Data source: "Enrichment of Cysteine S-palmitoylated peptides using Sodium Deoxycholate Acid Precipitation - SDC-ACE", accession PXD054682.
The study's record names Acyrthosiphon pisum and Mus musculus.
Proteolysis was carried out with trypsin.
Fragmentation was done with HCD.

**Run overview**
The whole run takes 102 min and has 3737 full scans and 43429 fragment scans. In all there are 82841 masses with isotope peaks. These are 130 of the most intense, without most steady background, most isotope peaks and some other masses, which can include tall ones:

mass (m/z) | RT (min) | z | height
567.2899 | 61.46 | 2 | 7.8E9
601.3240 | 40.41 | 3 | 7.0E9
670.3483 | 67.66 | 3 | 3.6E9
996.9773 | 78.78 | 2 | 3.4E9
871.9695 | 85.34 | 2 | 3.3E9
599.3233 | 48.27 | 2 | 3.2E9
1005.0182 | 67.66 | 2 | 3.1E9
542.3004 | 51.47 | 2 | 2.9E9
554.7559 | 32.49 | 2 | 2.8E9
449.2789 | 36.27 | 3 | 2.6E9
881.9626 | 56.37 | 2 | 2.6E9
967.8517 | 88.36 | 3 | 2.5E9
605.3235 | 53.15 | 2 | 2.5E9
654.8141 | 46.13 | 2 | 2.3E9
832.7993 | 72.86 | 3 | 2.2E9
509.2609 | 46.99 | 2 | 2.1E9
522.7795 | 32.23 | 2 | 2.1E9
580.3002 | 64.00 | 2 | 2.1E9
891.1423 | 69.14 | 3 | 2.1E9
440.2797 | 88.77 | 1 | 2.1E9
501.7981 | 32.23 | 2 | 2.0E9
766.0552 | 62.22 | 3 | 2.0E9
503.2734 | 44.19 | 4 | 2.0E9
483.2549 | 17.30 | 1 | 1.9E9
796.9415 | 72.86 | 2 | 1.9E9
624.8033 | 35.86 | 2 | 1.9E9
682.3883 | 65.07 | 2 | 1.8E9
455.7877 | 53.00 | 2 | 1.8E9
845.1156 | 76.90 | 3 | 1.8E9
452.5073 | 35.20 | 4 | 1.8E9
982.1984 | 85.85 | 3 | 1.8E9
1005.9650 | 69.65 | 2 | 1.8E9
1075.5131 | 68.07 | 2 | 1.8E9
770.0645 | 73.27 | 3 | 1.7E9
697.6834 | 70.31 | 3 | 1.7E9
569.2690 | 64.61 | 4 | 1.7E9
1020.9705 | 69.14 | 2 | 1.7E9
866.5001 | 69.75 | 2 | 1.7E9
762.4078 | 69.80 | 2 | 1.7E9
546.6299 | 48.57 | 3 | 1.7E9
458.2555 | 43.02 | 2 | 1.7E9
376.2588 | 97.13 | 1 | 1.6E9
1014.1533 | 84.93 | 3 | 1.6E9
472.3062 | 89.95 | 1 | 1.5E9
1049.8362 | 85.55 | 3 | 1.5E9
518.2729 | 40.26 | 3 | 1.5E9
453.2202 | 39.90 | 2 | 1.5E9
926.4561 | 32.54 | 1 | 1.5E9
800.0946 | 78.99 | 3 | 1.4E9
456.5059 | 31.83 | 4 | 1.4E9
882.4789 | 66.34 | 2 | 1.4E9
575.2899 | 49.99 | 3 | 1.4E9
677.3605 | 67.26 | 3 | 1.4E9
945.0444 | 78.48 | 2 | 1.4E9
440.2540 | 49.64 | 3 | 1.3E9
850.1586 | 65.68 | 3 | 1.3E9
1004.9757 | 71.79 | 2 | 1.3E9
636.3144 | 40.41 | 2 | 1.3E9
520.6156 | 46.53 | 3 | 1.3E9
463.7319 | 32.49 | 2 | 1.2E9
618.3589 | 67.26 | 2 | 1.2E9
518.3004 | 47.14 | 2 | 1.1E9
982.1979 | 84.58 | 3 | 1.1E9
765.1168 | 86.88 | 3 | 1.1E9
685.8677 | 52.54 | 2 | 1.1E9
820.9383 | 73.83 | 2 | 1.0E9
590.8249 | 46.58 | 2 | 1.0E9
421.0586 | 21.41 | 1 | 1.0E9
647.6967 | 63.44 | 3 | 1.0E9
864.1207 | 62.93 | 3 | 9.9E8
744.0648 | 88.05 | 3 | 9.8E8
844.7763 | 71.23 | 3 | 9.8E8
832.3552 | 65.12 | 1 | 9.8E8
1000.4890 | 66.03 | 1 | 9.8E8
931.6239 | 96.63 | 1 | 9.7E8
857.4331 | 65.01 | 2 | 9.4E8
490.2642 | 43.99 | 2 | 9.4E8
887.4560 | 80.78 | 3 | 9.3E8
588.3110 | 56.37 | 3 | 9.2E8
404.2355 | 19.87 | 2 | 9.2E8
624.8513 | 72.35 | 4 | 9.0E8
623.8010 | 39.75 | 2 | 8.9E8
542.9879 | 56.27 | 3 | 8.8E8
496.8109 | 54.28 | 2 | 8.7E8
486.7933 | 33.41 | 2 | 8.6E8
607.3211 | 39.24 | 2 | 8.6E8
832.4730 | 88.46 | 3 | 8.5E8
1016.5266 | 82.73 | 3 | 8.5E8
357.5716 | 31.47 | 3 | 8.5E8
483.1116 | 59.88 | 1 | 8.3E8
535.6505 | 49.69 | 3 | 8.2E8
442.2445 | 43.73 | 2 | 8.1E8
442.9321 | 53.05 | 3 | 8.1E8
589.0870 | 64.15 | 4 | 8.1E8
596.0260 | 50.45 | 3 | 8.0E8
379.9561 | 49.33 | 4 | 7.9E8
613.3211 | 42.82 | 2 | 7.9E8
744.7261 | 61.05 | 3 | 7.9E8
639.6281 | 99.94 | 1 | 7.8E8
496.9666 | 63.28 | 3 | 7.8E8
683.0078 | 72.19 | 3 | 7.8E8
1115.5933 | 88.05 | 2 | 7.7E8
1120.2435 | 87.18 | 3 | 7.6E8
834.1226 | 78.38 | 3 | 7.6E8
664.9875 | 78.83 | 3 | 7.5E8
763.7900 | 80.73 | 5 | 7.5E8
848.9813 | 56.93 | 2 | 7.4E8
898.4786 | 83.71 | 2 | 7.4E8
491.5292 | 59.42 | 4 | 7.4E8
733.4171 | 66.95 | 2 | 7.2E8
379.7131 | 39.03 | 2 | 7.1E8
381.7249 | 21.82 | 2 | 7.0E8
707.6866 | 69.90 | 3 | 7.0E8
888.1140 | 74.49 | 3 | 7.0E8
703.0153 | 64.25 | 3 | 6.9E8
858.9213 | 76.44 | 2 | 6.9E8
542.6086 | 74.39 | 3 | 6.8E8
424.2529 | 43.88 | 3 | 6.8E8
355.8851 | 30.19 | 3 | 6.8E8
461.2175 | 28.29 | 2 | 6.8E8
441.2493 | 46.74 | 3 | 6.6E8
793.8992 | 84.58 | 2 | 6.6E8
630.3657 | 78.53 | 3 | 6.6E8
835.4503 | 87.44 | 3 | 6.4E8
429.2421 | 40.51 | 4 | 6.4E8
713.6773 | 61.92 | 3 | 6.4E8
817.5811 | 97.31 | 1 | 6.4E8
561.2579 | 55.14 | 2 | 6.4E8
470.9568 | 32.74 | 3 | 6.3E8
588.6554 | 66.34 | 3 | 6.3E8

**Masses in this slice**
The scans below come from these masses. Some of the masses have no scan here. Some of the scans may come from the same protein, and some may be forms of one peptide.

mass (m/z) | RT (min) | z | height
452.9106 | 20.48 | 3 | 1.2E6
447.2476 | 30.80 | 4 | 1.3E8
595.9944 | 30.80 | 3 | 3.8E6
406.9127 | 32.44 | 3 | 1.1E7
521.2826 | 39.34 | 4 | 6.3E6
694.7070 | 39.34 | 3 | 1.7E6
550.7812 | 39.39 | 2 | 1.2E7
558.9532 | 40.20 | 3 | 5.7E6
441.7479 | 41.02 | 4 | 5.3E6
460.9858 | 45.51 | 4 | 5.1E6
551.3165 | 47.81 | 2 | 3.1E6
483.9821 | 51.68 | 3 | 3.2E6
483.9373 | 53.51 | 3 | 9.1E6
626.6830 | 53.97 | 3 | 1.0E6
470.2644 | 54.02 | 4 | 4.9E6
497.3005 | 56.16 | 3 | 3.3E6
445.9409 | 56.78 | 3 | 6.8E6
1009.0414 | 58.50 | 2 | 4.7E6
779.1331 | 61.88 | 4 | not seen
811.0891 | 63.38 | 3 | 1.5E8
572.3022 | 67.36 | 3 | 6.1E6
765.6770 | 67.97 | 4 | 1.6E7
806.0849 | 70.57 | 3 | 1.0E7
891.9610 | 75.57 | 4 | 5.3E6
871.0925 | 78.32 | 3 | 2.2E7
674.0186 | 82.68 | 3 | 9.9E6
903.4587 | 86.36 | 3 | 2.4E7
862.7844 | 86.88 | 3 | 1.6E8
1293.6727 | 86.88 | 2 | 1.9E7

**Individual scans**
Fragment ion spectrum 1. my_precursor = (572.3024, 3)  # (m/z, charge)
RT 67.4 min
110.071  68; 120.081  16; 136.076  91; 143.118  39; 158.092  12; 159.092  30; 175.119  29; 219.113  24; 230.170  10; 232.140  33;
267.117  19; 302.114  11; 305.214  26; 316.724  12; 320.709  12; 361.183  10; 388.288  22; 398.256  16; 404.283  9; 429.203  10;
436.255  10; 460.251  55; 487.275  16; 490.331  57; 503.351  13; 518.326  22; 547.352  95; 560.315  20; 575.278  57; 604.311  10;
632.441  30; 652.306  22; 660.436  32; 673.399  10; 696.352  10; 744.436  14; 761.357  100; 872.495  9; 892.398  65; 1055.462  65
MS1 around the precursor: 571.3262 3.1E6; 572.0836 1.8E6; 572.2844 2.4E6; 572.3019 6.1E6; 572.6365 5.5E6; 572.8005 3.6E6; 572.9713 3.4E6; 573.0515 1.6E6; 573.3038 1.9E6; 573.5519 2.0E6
Candidate sequences:
1. GK(+304.21)GIYMWDVEGR (99%)
Source protein: Ornithine aminotransferase, mitochondrial (Oat, P29758)
Peaks accounted for: y6 at 761.36, b3 at 547.35, imm. Y at 136.08, y8 at 1055.46, y7 at 892.40, y5 at 575.28, b2 at 490.33, y4 at 460.25, y2 at 232.14, b4 at 660.44, imm. W at 159.09, a4 at 632.44, y1 at 175.12, whole tag at 305.21, y1-17 at 158.09, internal WD at 302.11, y3 at 361.18

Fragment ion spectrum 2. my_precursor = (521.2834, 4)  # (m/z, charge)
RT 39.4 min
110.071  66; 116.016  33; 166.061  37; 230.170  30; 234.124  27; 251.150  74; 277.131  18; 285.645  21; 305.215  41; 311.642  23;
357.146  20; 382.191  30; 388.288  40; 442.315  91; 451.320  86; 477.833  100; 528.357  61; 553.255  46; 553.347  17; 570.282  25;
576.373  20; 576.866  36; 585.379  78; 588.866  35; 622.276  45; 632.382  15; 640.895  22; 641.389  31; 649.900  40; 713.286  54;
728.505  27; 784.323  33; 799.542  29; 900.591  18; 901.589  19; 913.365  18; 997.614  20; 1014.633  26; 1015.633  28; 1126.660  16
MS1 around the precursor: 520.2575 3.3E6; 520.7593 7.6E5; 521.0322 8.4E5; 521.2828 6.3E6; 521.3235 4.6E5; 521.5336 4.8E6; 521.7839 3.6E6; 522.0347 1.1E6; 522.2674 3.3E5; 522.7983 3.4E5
Candidate sequences:
1. IHMGNC(+57.02)AENTAK(+304.21)K(+304.21) (99%)
Source protein: Acetyl-CoA acetyltransferase, mitochondrial (Acat1, Q8QZT1)
Peaks accounted for: y3^2 at 477.83, y2^2 at 442.32, y1 at 451.32, y5^2 at 585.38, b2 at 251.15, imm. H at 110.07, y4^2 at 528.36, b6 at 713.29, b5 at 553.26, whole tag at 305.22, y6^2 at 649.90, y5-17^2 at 576.87, b7 at 784.32, y6-17^2 at 641.39, b3 at 382.19, y6-18^2 at 640.90, y5-18^2 at 576.37, b6^2 at 357.15, b8 at 913.37, b5^2 at 277.13

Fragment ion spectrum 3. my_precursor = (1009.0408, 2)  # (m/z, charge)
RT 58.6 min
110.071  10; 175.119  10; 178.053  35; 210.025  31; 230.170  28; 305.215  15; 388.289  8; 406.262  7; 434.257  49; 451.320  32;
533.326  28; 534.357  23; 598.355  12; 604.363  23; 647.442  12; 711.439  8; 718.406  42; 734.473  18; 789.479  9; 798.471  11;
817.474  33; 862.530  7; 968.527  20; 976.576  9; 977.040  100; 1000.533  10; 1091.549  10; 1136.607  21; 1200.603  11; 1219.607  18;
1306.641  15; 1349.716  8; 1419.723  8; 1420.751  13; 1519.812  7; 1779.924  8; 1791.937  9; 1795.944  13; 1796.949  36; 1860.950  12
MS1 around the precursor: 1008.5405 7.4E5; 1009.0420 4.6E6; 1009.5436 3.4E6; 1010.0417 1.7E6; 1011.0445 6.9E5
Candidate sequences:
1. (+304.21)-EVANVC(+57.02)NQSLM(+15.99)K(+304.21) (99%)
Source protein: Protein VAC14 homolog (Vac14, Q80WQ2)
Peaks accounted for: precursor-64^2 at 977.04, b1 at 434.26, b4 at 718.41, b5 at 817.47, y1 at 451.32, b2 at 533.33, y2-64 at 534.36, b3 at 604.36, y7-64 at 1136.61, y4-64 at 734.47, b8 at 1219.61, whole tag at 305.22, b9 at 1306.64, y10-64 at 1420.75, y2 at 598.36, y3-64 at 647.44, y7 at 1200.60, y4 at 798.47, b7 at 1091.55, precursor-17^2 at 1000.53, y6-64 at 976.58, a5 at 789.48, b10 at 1419.72, y3 at 711.44, y9-64 at 1349.72, a1 at 406.26, y5-64 at 862.53

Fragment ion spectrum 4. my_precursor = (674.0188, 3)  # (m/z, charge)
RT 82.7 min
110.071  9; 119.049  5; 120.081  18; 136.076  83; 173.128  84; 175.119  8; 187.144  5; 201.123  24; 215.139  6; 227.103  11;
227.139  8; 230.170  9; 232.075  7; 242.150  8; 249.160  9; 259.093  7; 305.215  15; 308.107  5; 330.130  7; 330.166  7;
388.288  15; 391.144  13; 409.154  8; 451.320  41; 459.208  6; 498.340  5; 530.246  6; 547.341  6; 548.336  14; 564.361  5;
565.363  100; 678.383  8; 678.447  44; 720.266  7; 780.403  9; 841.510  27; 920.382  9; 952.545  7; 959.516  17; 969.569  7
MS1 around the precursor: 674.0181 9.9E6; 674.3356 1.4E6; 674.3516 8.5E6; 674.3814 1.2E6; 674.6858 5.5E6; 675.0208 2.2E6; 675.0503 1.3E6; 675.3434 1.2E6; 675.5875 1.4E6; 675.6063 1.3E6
Candidate sequences:
1. SIEEAC(+57.02)FTLQYLNK(+304.21) (99%)
Source protein: Microtubule-associated protein 1B (Map1b, P14873)
Peaks accounted for: y2 at 565.36, a2 at 173.13, imm. Y at 136.08, y3 at 678.45, y1 at 451.32, y4 at 841.51, b2 at 201.12, imm. F at 120.08, whole tag at 305.22, y2-17 at 548.34, internal C(+57.02)FT-18 at 391.14, b8-18 at 920.38, internal LQ at 242.15, internal C(+57.02)FT at 409.15, internal EE at 259.09, y5 at 969.57, internal EEA at 330.13, b3 at 330.17, y5-17 at 952.55, internal AC(+57.02) at 232.08, b4 at 459.21, b5 at 530.25, internal TL at 215.14, internal TL-28 at 187.14, internal C(+57.02)F at 308.11

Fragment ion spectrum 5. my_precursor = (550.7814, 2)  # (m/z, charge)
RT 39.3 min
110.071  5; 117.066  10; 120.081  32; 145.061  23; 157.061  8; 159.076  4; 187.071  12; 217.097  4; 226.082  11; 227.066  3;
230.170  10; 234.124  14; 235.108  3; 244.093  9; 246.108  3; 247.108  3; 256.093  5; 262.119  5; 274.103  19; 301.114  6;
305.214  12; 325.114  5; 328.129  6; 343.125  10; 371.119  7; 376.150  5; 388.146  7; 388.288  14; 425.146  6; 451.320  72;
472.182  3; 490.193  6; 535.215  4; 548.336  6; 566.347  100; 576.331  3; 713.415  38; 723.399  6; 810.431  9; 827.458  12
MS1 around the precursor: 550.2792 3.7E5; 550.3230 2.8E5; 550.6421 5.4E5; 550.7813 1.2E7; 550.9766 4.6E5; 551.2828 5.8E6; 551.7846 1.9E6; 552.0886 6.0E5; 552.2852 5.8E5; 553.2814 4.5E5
Candidate sequences:
1. SGENFDK(+304.21) (98%)
Source protein: Protein kinase C gamma type (Prkcg, P63318)
Peaks accounted for: y2 at 566.35, y1 at 451.32, y3 at 713.42, imm. F at 120.08, b2 at 145.06, b3 at 274.10, internal NF-28 at 234.12, y4 at 827.46, whole tag at 305.21, internal GE at 187.07, internal EN-18 at 226.08, a2 at 117.07, internal EN at 244.09, y4-17 at 810.43, b4 at 388.15, b4-17 at 371.12, y2-18 at 548.34, internal GEN at 301.11, b3-18 at 256.09, internal NF at 262.12, internal GE-28 at 159.08, b5 at 535.22, a3 at 246.11

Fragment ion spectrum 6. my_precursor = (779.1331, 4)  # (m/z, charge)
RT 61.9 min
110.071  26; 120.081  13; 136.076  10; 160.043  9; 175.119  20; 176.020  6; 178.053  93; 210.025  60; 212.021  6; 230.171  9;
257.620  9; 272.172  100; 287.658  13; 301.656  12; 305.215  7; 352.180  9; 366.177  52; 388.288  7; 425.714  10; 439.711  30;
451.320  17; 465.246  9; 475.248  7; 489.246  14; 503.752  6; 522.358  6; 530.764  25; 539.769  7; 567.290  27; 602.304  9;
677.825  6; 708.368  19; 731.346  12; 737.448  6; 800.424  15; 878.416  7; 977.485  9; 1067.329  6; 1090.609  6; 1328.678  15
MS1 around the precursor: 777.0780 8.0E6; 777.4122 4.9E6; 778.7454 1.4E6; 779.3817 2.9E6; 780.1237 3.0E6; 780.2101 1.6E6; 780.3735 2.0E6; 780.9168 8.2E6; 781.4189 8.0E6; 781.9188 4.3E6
Candidate sequences:
1. (+304.21)-C(+57.02)HEFVTFEC(+57.02)PGAGK(+304.21)GPQTDDPR (90%)
Source protein: Protein kinase C gamma type (Prkcg, P63318)
Peaks accounted for: y2 at 272.17, b3^2 at 366.18, b4^2 at 439.71, imm. H at 110.07, b6-18^2 at 530.76, y1 at 175.12, y13^2 at 800.42, b5^2 at 489.25, imm. F at 120.08, b2^2 at 301.66, b3 at 731.35, b2 at 602.30, b5 at 977.49, b1 at 465.25, whole tag at 305.22, b4 at 878.42, b6^2 at 539.77, b8^2 at 677.83

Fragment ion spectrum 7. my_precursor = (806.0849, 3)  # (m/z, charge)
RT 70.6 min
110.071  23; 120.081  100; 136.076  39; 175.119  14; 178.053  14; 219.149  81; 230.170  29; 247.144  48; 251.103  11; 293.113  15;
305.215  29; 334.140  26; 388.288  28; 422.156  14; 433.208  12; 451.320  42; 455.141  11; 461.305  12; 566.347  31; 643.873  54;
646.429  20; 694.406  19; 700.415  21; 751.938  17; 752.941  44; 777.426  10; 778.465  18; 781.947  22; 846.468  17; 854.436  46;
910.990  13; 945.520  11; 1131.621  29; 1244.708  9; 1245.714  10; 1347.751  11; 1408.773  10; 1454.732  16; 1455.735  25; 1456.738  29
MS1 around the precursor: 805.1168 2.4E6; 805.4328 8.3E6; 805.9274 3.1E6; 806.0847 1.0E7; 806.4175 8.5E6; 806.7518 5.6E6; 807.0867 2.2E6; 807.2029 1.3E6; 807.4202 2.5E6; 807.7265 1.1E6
Candidate sequences:
1. VFADYEEYIK(+304.21)C(+57.02)QDK(+304.21) (99%)
Source protein: Glycogen phosphorylase, muscle form (Pygm, Q9WUB3)
Peaks accounted for: imm. F at 120.08, a2 at 219.15, y5^2 at 643.87, b2 at 247.14, y4 at 854.44, y1 at 451.32, imm. Y at 136.08, y2 at 566.35, whole tag at 305.22, internal FAD at 334.14, y7^2 at 781.95, y6^2 at 700.42, y3 at 694.41, y8^2 at 846.47, internal YE at 293.11, internal YEE at 422.16, y9^2 at 910.99, b4 at 433.21

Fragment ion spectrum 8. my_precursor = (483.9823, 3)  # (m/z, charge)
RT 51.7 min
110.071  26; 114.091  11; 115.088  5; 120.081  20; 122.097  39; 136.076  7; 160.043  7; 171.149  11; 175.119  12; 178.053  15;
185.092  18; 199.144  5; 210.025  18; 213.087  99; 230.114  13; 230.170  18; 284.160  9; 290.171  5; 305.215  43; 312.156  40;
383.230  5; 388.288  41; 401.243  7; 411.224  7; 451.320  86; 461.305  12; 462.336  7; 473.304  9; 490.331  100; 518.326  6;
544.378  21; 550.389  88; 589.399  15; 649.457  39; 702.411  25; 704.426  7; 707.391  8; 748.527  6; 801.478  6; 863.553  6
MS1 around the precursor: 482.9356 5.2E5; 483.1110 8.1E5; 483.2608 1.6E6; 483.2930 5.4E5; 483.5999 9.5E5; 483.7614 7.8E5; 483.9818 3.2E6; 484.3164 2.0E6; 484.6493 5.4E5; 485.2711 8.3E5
Candidate sequences:
1. GK(+304.21)PDVVVK(+304.21) (99%)
Source protein: Acetyl-CoA acetyltransferase, mitochondrial (Acat1, Q8QZT1)
Peaks accounted for: b2 at 490.33, internal PD at 213.09, y2 at 550.39, y1 at 451.32, whole tag at 305.22, internal PDV at 312.16, y3 at 649.46, b4 at 702.41, internal PD-28 at 185.09, internal VV-28 at 171.15, b2-17 at 473.30, b5^2 at 401.24, internal PDVV at 411.22, a2 at 462.34, y4 at 748.53, y5 at 863.55, b5 at 801.48, internal VV at 199.14

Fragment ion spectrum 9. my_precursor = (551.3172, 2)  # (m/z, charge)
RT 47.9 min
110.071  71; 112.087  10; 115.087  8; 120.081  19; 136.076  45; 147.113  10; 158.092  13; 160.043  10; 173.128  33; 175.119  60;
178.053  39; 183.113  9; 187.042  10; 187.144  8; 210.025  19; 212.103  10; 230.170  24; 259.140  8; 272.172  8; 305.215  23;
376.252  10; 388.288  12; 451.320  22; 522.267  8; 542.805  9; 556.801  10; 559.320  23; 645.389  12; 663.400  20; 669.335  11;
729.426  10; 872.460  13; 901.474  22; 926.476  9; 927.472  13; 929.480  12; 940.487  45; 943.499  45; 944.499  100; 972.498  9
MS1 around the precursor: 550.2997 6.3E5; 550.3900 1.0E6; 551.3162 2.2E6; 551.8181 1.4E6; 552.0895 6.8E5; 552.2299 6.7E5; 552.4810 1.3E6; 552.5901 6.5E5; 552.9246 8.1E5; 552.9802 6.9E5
Candidate sequences:
1. (+304.21)-ALSSYTR (95%)
Source protein: Acetyl-CoA acetyltransferase, mitochondrial (Acat1, Q8QZT1)
Peaks accounted for: y1 at 175.12, imm. Y at 136.08, whole tag at 305.22, b4 at 663.40, y1-17 at 158.09, b4-18 at 645.39, b1 at 376.25, imm. R-17 at 112.09, precursor-17^2 at 542.81, y2-17 at 259.14

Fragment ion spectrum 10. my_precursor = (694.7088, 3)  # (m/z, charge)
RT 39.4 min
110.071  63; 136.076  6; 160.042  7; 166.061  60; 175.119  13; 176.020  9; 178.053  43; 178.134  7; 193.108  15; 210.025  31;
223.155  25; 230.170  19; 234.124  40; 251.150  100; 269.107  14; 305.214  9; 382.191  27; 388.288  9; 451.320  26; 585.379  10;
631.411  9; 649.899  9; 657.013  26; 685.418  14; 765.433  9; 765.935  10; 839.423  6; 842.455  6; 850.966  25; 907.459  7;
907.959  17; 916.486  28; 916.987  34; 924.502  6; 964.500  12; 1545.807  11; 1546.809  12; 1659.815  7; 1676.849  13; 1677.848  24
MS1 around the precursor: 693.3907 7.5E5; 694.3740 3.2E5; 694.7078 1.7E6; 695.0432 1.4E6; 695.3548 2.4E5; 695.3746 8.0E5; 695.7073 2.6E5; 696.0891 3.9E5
Same neutral mass as scan 2, in a different charge state and at about the same time. Recurring here: that scan's b2, b3, y1, y5^2 and y6^2.
Candidate sequences:
1. IHMGNC(+57.02)AENTAK(+304.21)K(+304.21) (99%)
Source protein: Acetyl-CoA acetyltransferase, mitochondrial (Acat1, Q8QZT1)
Peaks accounted for: b2 at 251.15, imm. H at 110.07, y11^2 13C at 916.99, y11^2 at 916.49, b3 at 382.19, y1 at 451.32, y12^3 at 657.01, a2 at 223.16, y10^2 at 850.97, internal HM at 269.11, y7^2 at 685.42, y8^2 13C at 765.94, y5^2 at 585.38, y8^2 at 765.43, y6^2 at 649.90, whole tag at 305.21, y10-17^2 at 842.46

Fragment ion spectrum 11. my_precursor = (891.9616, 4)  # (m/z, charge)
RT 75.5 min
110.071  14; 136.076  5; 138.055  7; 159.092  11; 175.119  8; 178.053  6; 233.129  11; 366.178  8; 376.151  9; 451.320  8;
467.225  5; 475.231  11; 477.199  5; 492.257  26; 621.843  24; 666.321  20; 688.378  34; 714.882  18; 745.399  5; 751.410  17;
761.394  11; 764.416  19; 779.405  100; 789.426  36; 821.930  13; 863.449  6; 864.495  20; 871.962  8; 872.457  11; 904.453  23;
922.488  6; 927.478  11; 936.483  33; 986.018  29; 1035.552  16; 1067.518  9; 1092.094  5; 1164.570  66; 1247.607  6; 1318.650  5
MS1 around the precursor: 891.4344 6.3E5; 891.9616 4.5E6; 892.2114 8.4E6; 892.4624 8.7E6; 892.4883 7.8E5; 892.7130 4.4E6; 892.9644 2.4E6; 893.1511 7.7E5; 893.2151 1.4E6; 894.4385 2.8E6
Candidate sequences:
1. VEHTSQGAK(+304.21)WVDTQVVLAM(+15.99)PYDTPVPGYR (99%)
Source protein: Glycogen phosphorylase, muscle form (Pygm, Q9WUB3)
Peaks accounted for: y10 at 1164.57, y7 at 789.43, y6 at 688.38, b14^2 at 936.48, b15^2 at 986.02, y4 at 492.26, b9^2 at 621.84, y8 at 904.45, b11^2 at 764.42, b10^2 at 714.88, b16^2 at 1035.55, imm. H at 110.07, b12^2 at 821.93, b13^2 at 872.46, b14-18^2 at 927.48, imm. W at 159.09, y4-17 at 475.23, y9 at 1067.52, internal PYD at 376.15, y1 at 175.12, b3 at 366.18, b13-18^2 at 863.45, y11-64 at 1247.61, imm. Y at 136.08, b4 at 467.23, y12-64 at 1318.65, internal PYDT at 477.20, b17^2 at 1092.09

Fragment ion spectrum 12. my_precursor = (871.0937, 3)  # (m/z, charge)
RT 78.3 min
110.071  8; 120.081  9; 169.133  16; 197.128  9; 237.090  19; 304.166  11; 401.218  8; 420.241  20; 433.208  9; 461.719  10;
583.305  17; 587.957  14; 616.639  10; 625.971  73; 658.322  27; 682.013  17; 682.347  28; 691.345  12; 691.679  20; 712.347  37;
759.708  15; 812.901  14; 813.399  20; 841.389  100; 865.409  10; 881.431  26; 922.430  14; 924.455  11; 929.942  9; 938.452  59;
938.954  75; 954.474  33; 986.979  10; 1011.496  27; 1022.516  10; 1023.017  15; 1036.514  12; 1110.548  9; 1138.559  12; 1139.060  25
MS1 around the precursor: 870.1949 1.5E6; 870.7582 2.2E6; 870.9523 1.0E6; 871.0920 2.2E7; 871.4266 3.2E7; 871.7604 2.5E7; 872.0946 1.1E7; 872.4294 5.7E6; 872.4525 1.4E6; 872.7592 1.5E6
Candidate sequences:
1. (+304.21)-DYEEIGPSIC(+57.02)RHNPVFGVMS (99%)
Source protein: Actin-related protein 3 (Actr3, Q99JY9)
Peaks accounted for: b4 at 841.39, b13^2 13C at 938.95, b13^2 at 938.45, b3 at 712.35, b5 at 954.47, b6 at 1011.50, b12^2 at 881.43, b17^2 13C at 1139.06, a4 at 813.40, b1 at 420.24, y2 at 237.09, b2 at 583.31, internal PV-28 at 169.13, b11^2 at 812.90, b17^2 at 1138.56, b15^2 at 1036.51, internal VFG at 304.17, precursor-17^3 at 865.41, b14^2 at 986.98, b13-17^2 at 929.94, internal PV at 197.13, imm. F at 120.08, imm. H at 110.07, internal PVFG at 401.22

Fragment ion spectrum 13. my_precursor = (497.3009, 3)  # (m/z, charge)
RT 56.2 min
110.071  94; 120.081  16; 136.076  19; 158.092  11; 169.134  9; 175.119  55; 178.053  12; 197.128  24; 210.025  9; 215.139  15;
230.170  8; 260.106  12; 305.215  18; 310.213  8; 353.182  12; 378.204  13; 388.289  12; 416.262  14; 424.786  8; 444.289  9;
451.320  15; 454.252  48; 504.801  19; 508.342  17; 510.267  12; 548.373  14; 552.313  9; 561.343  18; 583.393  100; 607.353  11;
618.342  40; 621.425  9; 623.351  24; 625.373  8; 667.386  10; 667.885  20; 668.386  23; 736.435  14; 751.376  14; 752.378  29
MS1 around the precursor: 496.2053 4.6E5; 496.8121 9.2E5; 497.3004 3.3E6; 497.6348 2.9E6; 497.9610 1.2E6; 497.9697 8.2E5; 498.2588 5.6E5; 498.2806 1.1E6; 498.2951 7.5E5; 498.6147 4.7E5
Candidate sequences:
1. (+304.21)-RYAPDPVLVR (90%)
Source protein: Cysteine-rich hydrophobic domain-containing protein 1 (Chic1, Q8CBW7)
Peaks accounted for: y5 at 583.39, y1 at 175.12, b5^2 at 454.25, imm. Y at 136.08, whole tag at 305.22, b2-17 at 607.35, y1-17 at 158.09, b7^2 at 552.31, internal PVL at 310.21

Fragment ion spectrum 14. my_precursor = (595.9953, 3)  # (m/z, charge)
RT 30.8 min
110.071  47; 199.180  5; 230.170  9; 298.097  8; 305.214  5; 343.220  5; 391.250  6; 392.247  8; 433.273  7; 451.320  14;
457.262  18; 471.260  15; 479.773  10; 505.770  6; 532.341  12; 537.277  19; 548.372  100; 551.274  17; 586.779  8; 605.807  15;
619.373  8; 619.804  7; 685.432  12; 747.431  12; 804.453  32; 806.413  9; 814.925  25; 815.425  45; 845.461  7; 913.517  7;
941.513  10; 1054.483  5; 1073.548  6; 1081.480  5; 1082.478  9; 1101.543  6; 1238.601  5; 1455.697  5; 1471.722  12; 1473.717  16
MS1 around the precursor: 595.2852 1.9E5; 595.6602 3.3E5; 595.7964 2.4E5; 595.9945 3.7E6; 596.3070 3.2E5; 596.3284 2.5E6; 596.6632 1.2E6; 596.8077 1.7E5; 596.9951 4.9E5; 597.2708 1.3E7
Candidate sequences:
1. (+304.21)-GAVSQGHC(+57.02)HPK(+304.21) (99%)
Source protein: Ornithine aminotransferase, mitochondrial (Oat, P29758)
Peaks accounted for: y2 at 548.37, imm. H at 110.07, b6 at 804.45, b8^2 at 551.27, b7^2 at 471.26, y1 at 451.32, b5 at 747.43, b3 at 532.34, y3 at 685.43, b7 at 941.51, b4 at 619.37, internal HC(+57.02) at 298.10, b2 at 433.27, b9^2 at 619.80, y4 at 845.46, a7 at 913.52, b8 at 1101.54, a8 at 1073.55, whole tag at 305.21, b9 at 1238.60, y3^2 at 343.22

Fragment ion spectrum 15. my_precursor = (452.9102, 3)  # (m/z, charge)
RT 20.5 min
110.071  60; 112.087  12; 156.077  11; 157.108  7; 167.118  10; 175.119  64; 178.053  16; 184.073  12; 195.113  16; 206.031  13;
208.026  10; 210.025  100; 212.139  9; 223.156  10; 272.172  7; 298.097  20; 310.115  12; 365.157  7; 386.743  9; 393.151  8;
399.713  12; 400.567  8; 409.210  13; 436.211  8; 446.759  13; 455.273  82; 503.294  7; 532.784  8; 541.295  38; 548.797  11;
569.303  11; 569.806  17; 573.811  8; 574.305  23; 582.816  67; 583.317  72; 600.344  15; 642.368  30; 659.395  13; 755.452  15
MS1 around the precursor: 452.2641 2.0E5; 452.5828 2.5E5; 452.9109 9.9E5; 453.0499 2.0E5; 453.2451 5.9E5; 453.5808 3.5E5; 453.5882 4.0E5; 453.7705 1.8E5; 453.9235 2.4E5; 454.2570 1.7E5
Candidate sequences: unidentified

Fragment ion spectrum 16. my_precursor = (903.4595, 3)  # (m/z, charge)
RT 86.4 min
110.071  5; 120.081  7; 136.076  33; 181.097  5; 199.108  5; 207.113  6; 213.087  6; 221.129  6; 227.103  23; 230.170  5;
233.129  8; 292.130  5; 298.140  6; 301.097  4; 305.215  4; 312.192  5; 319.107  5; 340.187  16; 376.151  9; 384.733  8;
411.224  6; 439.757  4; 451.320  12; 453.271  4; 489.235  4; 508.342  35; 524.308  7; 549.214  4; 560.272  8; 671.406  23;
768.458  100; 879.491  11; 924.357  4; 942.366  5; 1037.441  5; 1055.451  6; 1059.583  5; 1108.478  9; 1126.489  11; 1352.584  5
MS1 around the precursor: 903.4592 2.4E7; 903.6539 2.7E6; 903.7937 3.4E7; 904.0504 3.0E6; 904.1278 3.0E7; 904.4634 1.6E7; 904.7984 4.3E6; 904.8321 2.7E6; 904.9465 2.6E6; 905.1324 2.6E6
Candidate sequences:
1. TFC(+57.02)GTPDYIAPEIIAYQPYGK(+304.21) (90%)
Source protein: Protein kinase C gamma type (Prkcg, P63318) (or a close relative)
Peaks accounted for: y4 at 768.46, y2 at 508.34, imm. Y at 136.08, y3 at 671.41, internal PE at 227.10, internal PEI at 340.19, y1 at 451.32, b10 at 1126.49, y5-17 at 879.49, b10-18 at 1108.48, internal PDY at 376.15, y4^2 at 384.73, internal PDYIA at 560.27, internal PEIIA at 524.31, imm. F at 120.08, a2 at 221.13, b9 at 1055.45, internal APE at 298.14, internal PD at 213.09, internal IAPE at 411.22, b9-18 at 1037.44, b12 at 1352.58, internal YQ at 292.13, internal TP-18 at 181.10, internal TP at 199.11, internal C(+57.02)GT at 319.11, y6 at 1059.58, b8 at 942.37, b5-18 at 549.21, internal PDYI at 489.24, b8-18 at 924.36, whole tag at 305.22, internal PEII at 453.27, internal C(+57.02)GT-18 at 301.10

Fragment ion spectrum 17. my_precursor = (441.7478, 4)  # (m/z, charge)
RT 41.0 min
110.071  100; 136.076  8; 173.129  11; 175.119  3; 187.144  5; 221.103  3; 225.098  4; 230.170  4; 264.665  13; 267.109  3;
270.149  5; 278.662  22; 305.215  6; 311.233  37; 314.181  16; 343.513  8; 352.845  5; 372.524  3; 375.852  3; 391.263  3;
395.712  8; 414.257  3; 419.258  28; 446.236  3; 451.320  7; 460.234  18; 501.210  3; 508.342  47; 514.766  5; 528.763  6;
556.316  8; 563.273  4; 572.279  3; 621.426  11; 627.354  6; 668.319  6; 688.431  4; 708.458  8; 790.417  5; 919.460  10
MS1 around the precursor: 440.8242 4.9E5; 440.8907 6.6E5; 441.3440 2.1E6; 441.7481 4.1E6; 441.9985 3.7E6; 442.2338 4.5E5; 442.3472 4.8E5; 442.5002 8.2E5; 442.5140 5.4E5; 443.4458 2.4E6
Candidate sequences:
1. (+304.21)-NHAYEHSLGK(+304.21) (99%)
Source protein: Perilipin-3 (Plin3, Q9DBG5)
Peaks accounted for: imm. H at 110.07, y2 at 508.34, b1 at 419.26, b2^2 at 278.66, b5^2 at 460.23, b3^2 at 314.18, y3 at 621.43, b5 at 919.46, b4^2 at 395.71, y4 at 708.46, imm. Y at 136.08, b2 at 556.32, y1 at 451.32, b3 at 627.35, whole tag at 305.22, b6^2 at 528.76, b2-17^2 at 270.15, b4 at 790.42, b6^3 at 352.85, b7-18^2 at 563.27, internal HS at 225.10, a1 at 391.26, internal EH at 267.11, internal HAYE at 501.21, b7^2 at 572.28, y5-18^2 at 414.26

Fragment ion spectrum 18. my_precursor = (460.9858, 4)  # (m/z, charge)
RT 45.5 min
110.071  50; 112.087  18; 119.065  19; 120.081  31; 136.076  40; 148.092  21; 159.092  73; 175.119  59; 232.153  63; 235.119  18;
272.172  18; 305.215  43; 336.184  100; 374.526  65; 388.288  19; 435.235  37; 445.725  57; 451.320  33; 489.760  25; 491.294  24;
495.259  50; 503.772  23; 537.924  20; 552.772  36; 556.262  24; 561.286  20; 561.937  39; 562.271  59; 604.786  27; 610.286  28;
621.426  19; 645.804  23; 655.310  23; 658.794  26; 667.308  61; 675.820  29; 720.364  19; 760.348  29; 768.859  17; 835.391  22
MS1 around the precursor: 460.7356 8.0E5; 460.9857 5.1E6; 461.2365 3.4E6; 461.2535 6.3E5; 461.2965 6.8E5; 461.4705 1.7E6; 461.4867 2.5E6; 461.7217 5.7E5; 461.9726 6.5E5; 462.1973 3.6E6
Candidate sequences:
1. (+304.21)-WNDDVC(+57.02)RRPYR (98%)
Source protein: Asialoglycoprotein receptor 1 (Asgr1, P34927)
Peaks accounted for: y7^3 at 336.18, imm. W at 159.09, y8^3 at 374.53, y10-17^2 at 667.31, y1 at 175.12, y6-17^2 at 445.73, y7-17^2 at 495.26, whole tag at 305.22, imm. Y at 136.08, y3 at 435.24, y8-17^2 at 552.77, y10^2 at 675.82, y9-17^2 at 610.29, b1 at 491.29, y7^2 at 503.77, b4 at 835.39, y8^2 at 561.29, b3 at 720.36, imm. R-17 at 112.09

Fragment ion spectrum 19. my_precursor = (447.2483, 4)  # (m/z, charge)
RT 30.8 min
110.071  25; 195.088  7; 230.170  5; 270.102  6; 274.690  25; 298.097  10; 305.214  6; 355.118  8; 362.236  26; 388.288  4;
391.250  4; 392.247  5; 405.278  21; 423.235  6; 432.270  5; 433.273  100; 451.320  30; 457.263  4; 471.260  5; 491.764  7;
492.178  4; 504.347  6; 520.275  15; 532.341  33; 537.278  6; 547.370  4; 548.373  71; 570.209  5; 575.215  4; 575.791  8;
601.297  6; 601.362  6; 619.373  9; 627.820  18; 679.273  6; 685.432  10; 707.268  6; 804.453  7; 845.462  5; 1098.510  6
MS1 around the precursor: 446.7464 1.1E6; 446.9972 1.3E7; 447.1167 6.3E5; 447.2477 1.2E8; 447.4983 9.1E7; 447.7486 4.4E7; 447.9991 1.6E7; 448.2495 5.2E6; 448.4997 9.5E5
Same neutral mass as scan 14, at another charge and at about the same time. Recurring here: scan 14's b3, b4, b6, b7^2, y1, y2, y3 and y4.
Candidate sequences:
1. (+304.21)-GAVSQGHC(+57.02)HPK(+304.21) (99%)
Source protein: Ornithine aminotransferase, mitochondrial (Oat, P29758)
Peaks accounted for: b2 at 433.27, y2 at 548.37, b3 at 532.34, y1 at 451.32, b1 at 362.24, imm. H at 110.07, y2^2 at 274.69, a2 at 405.28, y8^2 at 627.82, y6^2 at 520.28, internal HC(+57.02) at 298.10, y3 at 685.43, b4 at 619.37, y7-17^2 at 575.79, internal GHC(+57.02) at 355.12, b6 at 804.45, internal GH at 195.09, y5^2 at 491.76, a3 at 504.35, b4-18 at 601.36, internal HC(+57.02)-28 at 270.10, whole tag at 305.21, y4^2 at 423.24, b7^2 at 471.26, y4 at 845.46, internal GHC(+57.02)H at 492.18

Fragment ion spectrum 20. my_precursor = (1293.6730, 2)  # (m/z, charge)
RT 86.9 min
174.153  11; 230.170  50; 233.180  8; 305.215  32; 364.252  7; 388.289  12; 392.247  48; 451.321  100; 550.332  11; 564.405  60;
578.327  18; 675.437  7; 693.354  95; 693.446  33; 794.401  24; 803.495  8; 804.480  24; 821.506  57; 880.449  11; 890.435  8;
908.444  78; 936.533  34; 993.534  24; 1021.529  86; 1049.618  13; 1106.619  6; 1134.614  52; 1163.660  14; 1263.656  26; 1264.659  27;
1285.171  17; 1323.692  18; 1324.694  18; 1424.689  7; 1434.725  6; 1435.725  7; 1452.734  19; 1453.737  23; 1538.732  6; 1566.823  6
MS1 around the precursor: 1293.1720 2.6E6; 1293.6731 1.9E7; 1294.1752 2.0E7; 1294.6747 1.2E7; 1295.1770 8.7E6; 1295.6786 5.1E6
Candidate sequences:
1. (+304.21)-SWDTNLIEC(+57.02)NLDQELK(+304.21) (99%)
Source protein: Microtubule-associated protein 1B (Map1b, P14873)
Peaks accounted for: y1 at 451.32, b3 at 693.35, b6 at 1021.53, b5 at 908.44, y2 at 564.41, y4 at 821.51, b7 at 1134.61, b1 at 392.25, y5 at 936.53, y3 at 693.45, whole tag at 305.22, b8 13C at 1264.66, b8 at 1263.66, b4 at 794.40, y4-17 at 804.48, a6 at 993.53, y9 13C at 1453.74, y9 at 1452.73, y8 13C at 1324.69, y8 at 1323.69, b2 at 578.33, precursor-17^2 at 1285.17, y7 at 1163.66, y6 at 1049.62, a5 at 880.45, a2 at 550.33, y4-18 at 803.50, b5-18 at 890.44, a1 at 364.25, y3-18 at 675.44, y9-18 13C at 1435.73, a7 at 1106.62, y9-18 at 1434.73

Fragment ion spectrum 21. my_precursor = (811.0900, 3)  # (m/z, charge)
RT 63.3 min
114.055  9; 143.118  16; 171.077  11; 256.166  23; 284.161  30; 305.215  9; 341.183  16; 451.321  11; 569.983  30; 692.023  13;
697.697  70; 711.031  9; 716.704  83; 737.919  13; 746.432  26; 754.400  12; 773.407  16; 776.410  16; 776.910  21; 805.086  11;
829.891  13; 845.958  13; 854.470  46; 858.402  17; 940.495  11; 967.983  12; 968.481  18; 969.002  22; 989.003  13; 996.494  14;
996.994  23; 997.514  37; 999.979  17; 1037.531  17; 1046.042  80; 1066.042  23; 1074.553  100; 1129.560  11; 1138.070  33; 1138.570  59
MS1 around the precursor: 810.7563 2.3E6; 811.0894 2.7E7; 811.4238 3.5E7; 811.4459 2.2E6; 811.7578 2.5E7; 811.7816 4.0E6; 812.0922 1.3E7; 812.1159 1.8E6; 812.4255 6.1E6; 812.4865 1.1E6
Candidate sequences:
1. (+42.01)-AGLGPGGGDSEGGPRPLFC(+57.02)RK(+304.21) (99%)
Source protein: Protein kinase C gamma type (Prkcg, P63318)
Peaks accounted for: y18^2 at 1074.55, y18^3 at 716.70, y17^2 at 1046.04, y12^2 at 854.47, y16^2 at 997.51, b3 at 284.16, y10^2 at 746.43, y18-17^2 at 1066.04, a3 at 256.17, y15^2 at 969.00, y17-17^2 at 1037.53, y20^3 at 773.41, b4 at 341.18, y10-17^2 at 737.92, y12-17^2 at 845.96, y16-17^2 at 989.00, y19^3 at 754.40, precursor-18^3 at 805.09, b2 at 171.08, y1 at 451.32, y14^2 at 940.50, whole tag at 305.22, b1 at 114.06

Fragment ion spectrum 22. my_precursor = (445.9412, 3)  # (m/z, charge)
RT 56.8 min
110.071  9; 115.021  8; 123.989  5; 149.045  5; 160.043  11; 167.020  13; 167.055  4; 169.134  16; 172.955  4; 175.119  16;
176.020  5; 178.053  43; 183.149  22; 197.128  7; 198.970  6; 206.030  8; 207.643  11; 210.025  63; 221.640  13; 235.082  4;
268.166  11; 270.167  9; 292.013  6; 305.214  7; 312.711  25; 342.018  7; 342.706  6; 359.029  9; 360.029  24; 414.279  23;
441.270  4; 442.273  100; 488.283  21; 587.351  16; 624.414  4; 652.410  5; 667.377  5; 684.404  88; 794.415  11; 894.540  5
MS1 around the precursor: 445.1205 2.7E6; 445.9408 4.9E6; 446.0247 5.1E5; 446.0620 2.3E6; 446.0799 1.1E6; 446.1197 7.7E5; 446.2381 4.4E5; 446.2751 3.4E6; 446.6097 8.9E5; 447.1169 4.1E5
Candidate sequences:
1. (+304.21)-HPLPVALER (99%)
Source protein: Ornithine aminotransferase, mitochondrial (Oat, P29758)
Peaks accounted for: b1 at 442.27, y6 at 684.40, a1 at 414.28, y4 at 488.28, y1 at 175.12, y5 at 587.35, internal PV-28 at 169.13, b1^2 at 221.64, internal PVA at 268.17, b2^2 at 270.17, imm. H at 110.07, internal PV at 197.13, whole tag at 305.21, y6^2 at 342.71, y6-17 at 667.38, y8 at 894.54, b3 at 652.41, a3 at 624.41

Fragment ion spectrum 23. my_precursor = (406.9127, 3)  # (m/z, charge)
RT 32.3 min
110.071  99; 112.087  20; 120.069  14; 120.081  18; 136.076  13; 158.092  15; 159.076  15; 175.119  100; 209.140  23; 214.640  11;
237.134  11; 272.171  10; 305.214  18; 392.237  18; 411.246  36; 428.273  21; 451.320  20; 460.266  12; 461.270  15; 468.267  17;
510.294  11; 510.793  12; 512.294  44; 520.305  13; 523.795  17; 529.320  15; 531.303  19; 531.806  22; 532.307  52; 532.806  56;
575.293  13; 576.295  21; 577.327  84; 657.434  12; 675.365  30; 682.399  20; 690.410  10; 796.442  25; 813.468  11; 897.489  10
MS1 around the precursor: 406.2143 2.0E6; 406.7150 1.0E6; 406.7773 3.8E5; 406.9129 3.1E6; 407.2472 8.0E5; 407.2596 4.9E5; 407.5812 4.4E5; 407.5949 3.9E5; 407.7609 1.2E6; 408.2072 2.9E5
Candidate sequences:
1. (+304.21)-TNGITPRR (99%)
Source protein: Glycogen phosphorylase, muscle form (Pygm, Q9WUB3) (or a close relative)
Peaks accounted for: y1 at 175.12, b3 at 577.33, y4-17 at 512.29, y3-17 at 411.25, y7-17 at 796.44, y3 at 428.27, y6-17 at 682.40, imm. R-17 at 112.09, whole tag at 305.21, y4 at 529.32, y1-17 at 158.09, b2 at 520.31, y7 at 813.47, y3^2 at 214.64, b4 at 690.41

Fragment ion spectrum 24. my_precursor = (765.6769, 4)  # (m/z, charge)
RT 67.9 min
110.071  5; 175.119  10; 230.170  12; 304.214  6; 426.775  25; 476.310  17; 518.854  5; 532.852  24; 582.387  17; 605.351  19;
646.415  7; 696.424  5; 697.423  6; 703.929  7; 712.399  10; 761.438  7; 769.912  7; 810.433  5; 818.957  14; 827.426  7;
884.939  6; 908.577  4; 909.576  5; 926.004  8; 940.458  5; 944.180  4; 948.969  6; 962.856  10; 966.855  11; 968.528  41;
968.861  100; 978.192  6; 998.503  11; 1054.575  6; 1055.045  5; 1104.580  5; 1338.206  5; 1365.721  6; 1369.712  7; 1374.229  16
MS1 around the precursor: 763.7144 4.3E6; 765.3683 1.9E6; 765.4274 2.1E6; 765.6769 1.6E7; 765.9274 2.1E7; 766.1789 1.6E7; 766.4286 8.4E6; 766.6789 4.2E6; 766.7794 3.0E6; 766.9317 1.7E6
Candidate sequences:
1. (+304.21)-K(+304.21)DVIVQDDDVDC(+57.02)TLVEK(+304.21)R (99%)
Source protein: Protein kinase C gamma type (Prkcg, P63318)
Peaks accounted for: b2^2 at 426.78, b4^2 at 532.85, y7^2 at 605.35, b3^2 at 476.31, b5^2 at 582.39, b9^2 at 818.96, y14^2 at 998.50, y1 at 175.12, y9^2 at 712.40, b11^2 at 926.00, y11^2 at 827.43, b6^2 at 646.42, y10^2 at 769.91, b7^2 at 703.93, b8^2 at 761.44, y13^2 at 948.97, y12^2 at 884.94, y2^2 at 304.21, y16^2 at 1104.58, y15^2 at 1055.05, y13-17^2 at 940.46

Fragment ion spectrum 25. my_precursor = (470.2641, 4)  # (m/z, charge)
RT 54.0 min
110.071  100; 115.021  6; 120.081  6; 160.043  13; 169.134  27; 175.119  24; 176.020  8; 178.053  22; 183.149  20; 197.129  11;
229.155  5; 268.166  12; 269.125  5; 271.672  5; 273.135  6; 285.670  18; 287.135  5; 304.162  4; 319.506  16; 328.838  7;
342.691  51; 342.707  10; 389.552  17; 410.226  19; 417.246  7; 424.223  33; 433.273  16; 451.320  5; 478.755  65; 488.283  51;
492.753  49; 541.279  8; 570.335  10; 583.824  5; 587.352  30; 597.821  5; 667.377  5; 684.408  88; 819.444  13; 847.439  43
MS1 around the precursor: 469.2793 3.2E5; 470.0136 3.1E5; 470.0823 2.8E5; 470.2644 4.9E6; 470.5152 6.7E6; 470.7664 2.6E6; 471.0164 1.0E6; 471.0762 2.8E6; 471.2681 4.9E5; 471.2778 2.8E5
Compared with scan 22, this peptide measures about 542.23 Da heavier. Shared peaks include scan 22's y1, y4, y5, y6 and y6^2. Moved by the same mass, divided by the ion's charge: that scan's b1^2 to 492.75 (b6^2 here), b2^2 to 541.28 (b7^2 here).
Candidate sequences:
1. (+304.21)-GAHNYHPLPVALER (99%)
Source protein: Ornithine aminotransferase, mitochondrial (Oat, P29758)
Peaks accounted for: imm. H at 110.07, y6 at 684.41, b4^2 at 342.69, y4 at 488.28, b6^2 at 492.75, b5 at 847.44, b5^2 at 424.22, y5 at 587.35, internal PV-28 at 169.13, y1 at 175.12, b3^2 at 285.67, b2 at 433.27, a5 at 819.44, internal PVA at 268.17, internal PV at 197.13, y6^2 at 342.71, b3 at 570.34, b7^2 at 541.28, y3 at 417.25, b6^3 at 328.84, y2-17 at 287.14, y6-17 at 667.38, b8^2 at 597.82, y2 at 304.16

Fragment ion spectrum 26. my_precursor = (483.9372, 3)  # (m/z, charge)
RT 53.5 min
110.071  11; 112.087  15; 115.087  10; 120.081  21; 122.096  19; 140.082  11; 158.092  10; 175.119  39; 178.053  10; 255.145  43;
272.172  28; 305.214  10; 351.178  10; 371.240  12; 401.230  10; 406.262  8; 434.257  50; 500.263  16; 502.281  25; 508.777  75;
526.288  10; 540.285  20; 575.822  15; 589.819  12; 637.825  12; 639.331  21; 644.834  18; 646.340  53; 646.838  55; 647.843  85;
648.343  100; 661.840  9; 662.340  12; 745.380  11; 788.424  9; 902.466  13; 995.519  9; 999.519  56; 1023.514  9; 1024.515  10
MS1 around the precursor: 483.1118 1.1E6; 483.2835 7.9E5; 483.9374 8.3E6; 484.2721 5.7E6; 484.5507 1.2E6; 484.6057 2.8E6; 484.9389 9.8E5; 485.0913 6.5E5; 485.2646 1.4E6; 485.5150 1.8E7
Candidate sequences:
1. (+304.21)-EPNRFMVPR (99%)
Source protein: Glycogen phosphorylase, muscle form (Pygm, Q9WUB3)
Peaks accounted for: y8^2 at 508.78, y8-17 at 999.52, b1 at 434.26, y2-17 at 255.15, y1 at 175.12, y2 at 272.17, y4 at 502.28, imm. F at 120.08, b6^2 at 540.29, y8-17^2 at 500.26, imm. R-17 at 112.09, y7-17 at 902.47, b7^2 at 589.82, y3 at 371.24, internal PNRFMV at 745.38, whole tag at 305.21, y1-17 at 158.09, b4^2 at 401.23, y6-17 at 788.42, a1 at 406.26

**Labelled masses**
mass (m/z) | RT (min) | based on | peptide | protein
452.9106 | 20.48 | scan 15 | not assigned | -
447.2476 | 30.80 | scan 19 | (+304.21)-GAVSQGHC(+57.02)HPK(+304.21) | Oat
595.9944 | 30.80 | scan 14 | (+304.21)-GAVSQGHC(+57.02)HPK(+304.21) | Oat
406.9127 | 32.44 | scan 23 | (+304.21)-TNGITPRR | Pygm (or a close relative)
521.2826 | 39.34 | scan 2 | IHMGNC(+57.02)AENTAK(+304.21)K(+304.21) | Acat1
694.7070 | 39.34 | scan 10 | IHMGNC(+57.02)AENTAK(+304.21)K(+304.21) | Acat1
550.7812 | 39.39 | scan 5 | SGENFDK(+304.21) | Prkcg
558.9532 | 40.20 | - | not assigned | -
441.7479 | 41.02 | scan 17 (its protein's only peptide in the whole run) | (+304.21)-NHAYEHSLGK(+304.21) | Plin3 (rests on one peptide)
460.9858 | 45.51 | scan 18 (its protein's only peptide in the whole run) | (+304.21)-WNDDVC(+57.02)RRPYR | Asgr1 (rests on one peptide)
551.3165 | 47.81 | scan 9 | (+304.21)-ALSSYTR | Acat1
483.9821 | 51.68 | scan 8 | GK(+304.21)PDVVVK(+304.21) | Acat1
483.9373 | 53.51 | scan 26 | (+304.21)-EPNRFMVPR | Pygm
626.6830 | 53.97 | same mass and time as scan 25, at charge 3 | (+304.21)-GAHNYHPLPVALER | Oat
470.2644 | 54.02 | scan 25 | (+304.21)-GAHNYHPLPVALER | Oat
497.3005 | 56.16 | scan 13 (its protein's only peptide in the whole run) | (+304.21)-RYAPDPVLVR | Chic1 (rests on one peptide)
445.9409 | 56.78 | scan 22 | (+304.21)-HPLPVALER | Oat
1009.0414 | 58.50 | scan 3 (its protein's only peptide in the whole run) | (+304.21)-EVANVC(+57.02)NQSLM(+15.99)K(+304.21) | Vac14 (rests on one peptide)
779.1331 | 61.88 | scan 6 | (+304.21)-C(+57.02)HEFVTFEC(+57.02)PGAGK(+304.21)GPQTDDPR | Prkcg
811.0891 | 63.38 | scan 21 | (+42.01)-AGLGPGGGDSEGGPRPLFC(+57.02)RK(+304.21) | Prkcg
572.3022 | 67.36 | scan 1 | GK(+304.21)GIYMWDVEGR | Oat
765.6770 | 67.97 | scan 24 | (+304.21)-K(+304.21)DVIVQDDDVDC(+57.02)TLVEK(+304.21)R | Prkcg
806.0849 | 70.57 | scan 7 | VFADYEEYIK(+304.21)C(+57.02)QDK(+304.21) | Pygm
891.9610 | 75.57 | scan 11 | VEHTSQGAK(+304.21)WVDTQVVLAM(+15.99)PYDTPVPGYR | Pygm
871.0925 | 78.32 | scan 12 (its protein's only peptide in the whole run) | (+304.21)-DYEEIGPSIC(+57.02)RHNPVFGVMS | Actr3 (rests on one peptide)
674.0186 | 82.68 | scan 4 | SIEEAC(+57.02)FTLQYLNK(+304.21) | Map1b
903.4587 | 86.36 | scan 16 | TFC(+57.02)GTPDYIAPEIIAYQPYGK(+304.21) | Prkcg (or a close relative)
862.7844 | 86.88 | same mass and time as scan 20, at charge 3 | (+304.21)-SWDTNLIEC(+57.02)NLDQELK(+304.21) | Map1b
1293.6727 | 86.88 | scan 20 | (+304.21)-SWDTNLIEC(+57.02)NLDQELK(+304.21) | Map1b

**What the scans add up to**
- Scans 1, 14, 19, 22 and 25: 4 peptides of Ornithine aminotransferase, mitochondrial (Oat, P29758). These scans cover residues 51-76 and 86-96 of its 439 residues.
- Scans 2, 8, 9 and 10: 3 peptides of Acetyl-CoA acetyltransferase, mitochondrial (Acat1, Q8QZT1). These scans cover residues 188-200, 212-218 and 241-248 of its 424 residues.
- Scans 4 and 20: 2 peptides of Microtubule-associated protein 1B (Map1b, P14873). These scans cover residues 65-80 and 377-390 of its 2464 residues.
- Scans 5, 6, 16, 21 and 24: 5 peptides of Protein kinase C gamma type (Prkcg, P63318). These scans cover residues 2-22, 77-98, 384-401, 514-534 and 639-645 of its 697 residues. 1 of the peptides could also come from a close relative.
- Scans 7, 11, 23 and 26: 4 peptides of Glycogen phosphorylase, muscle form (Pygm, Q9WUB3). These scans cover residues 207-235, 484-491, 594-602 and 774-787 of its 842 residues. 1 of the peptides could also come from a close relative.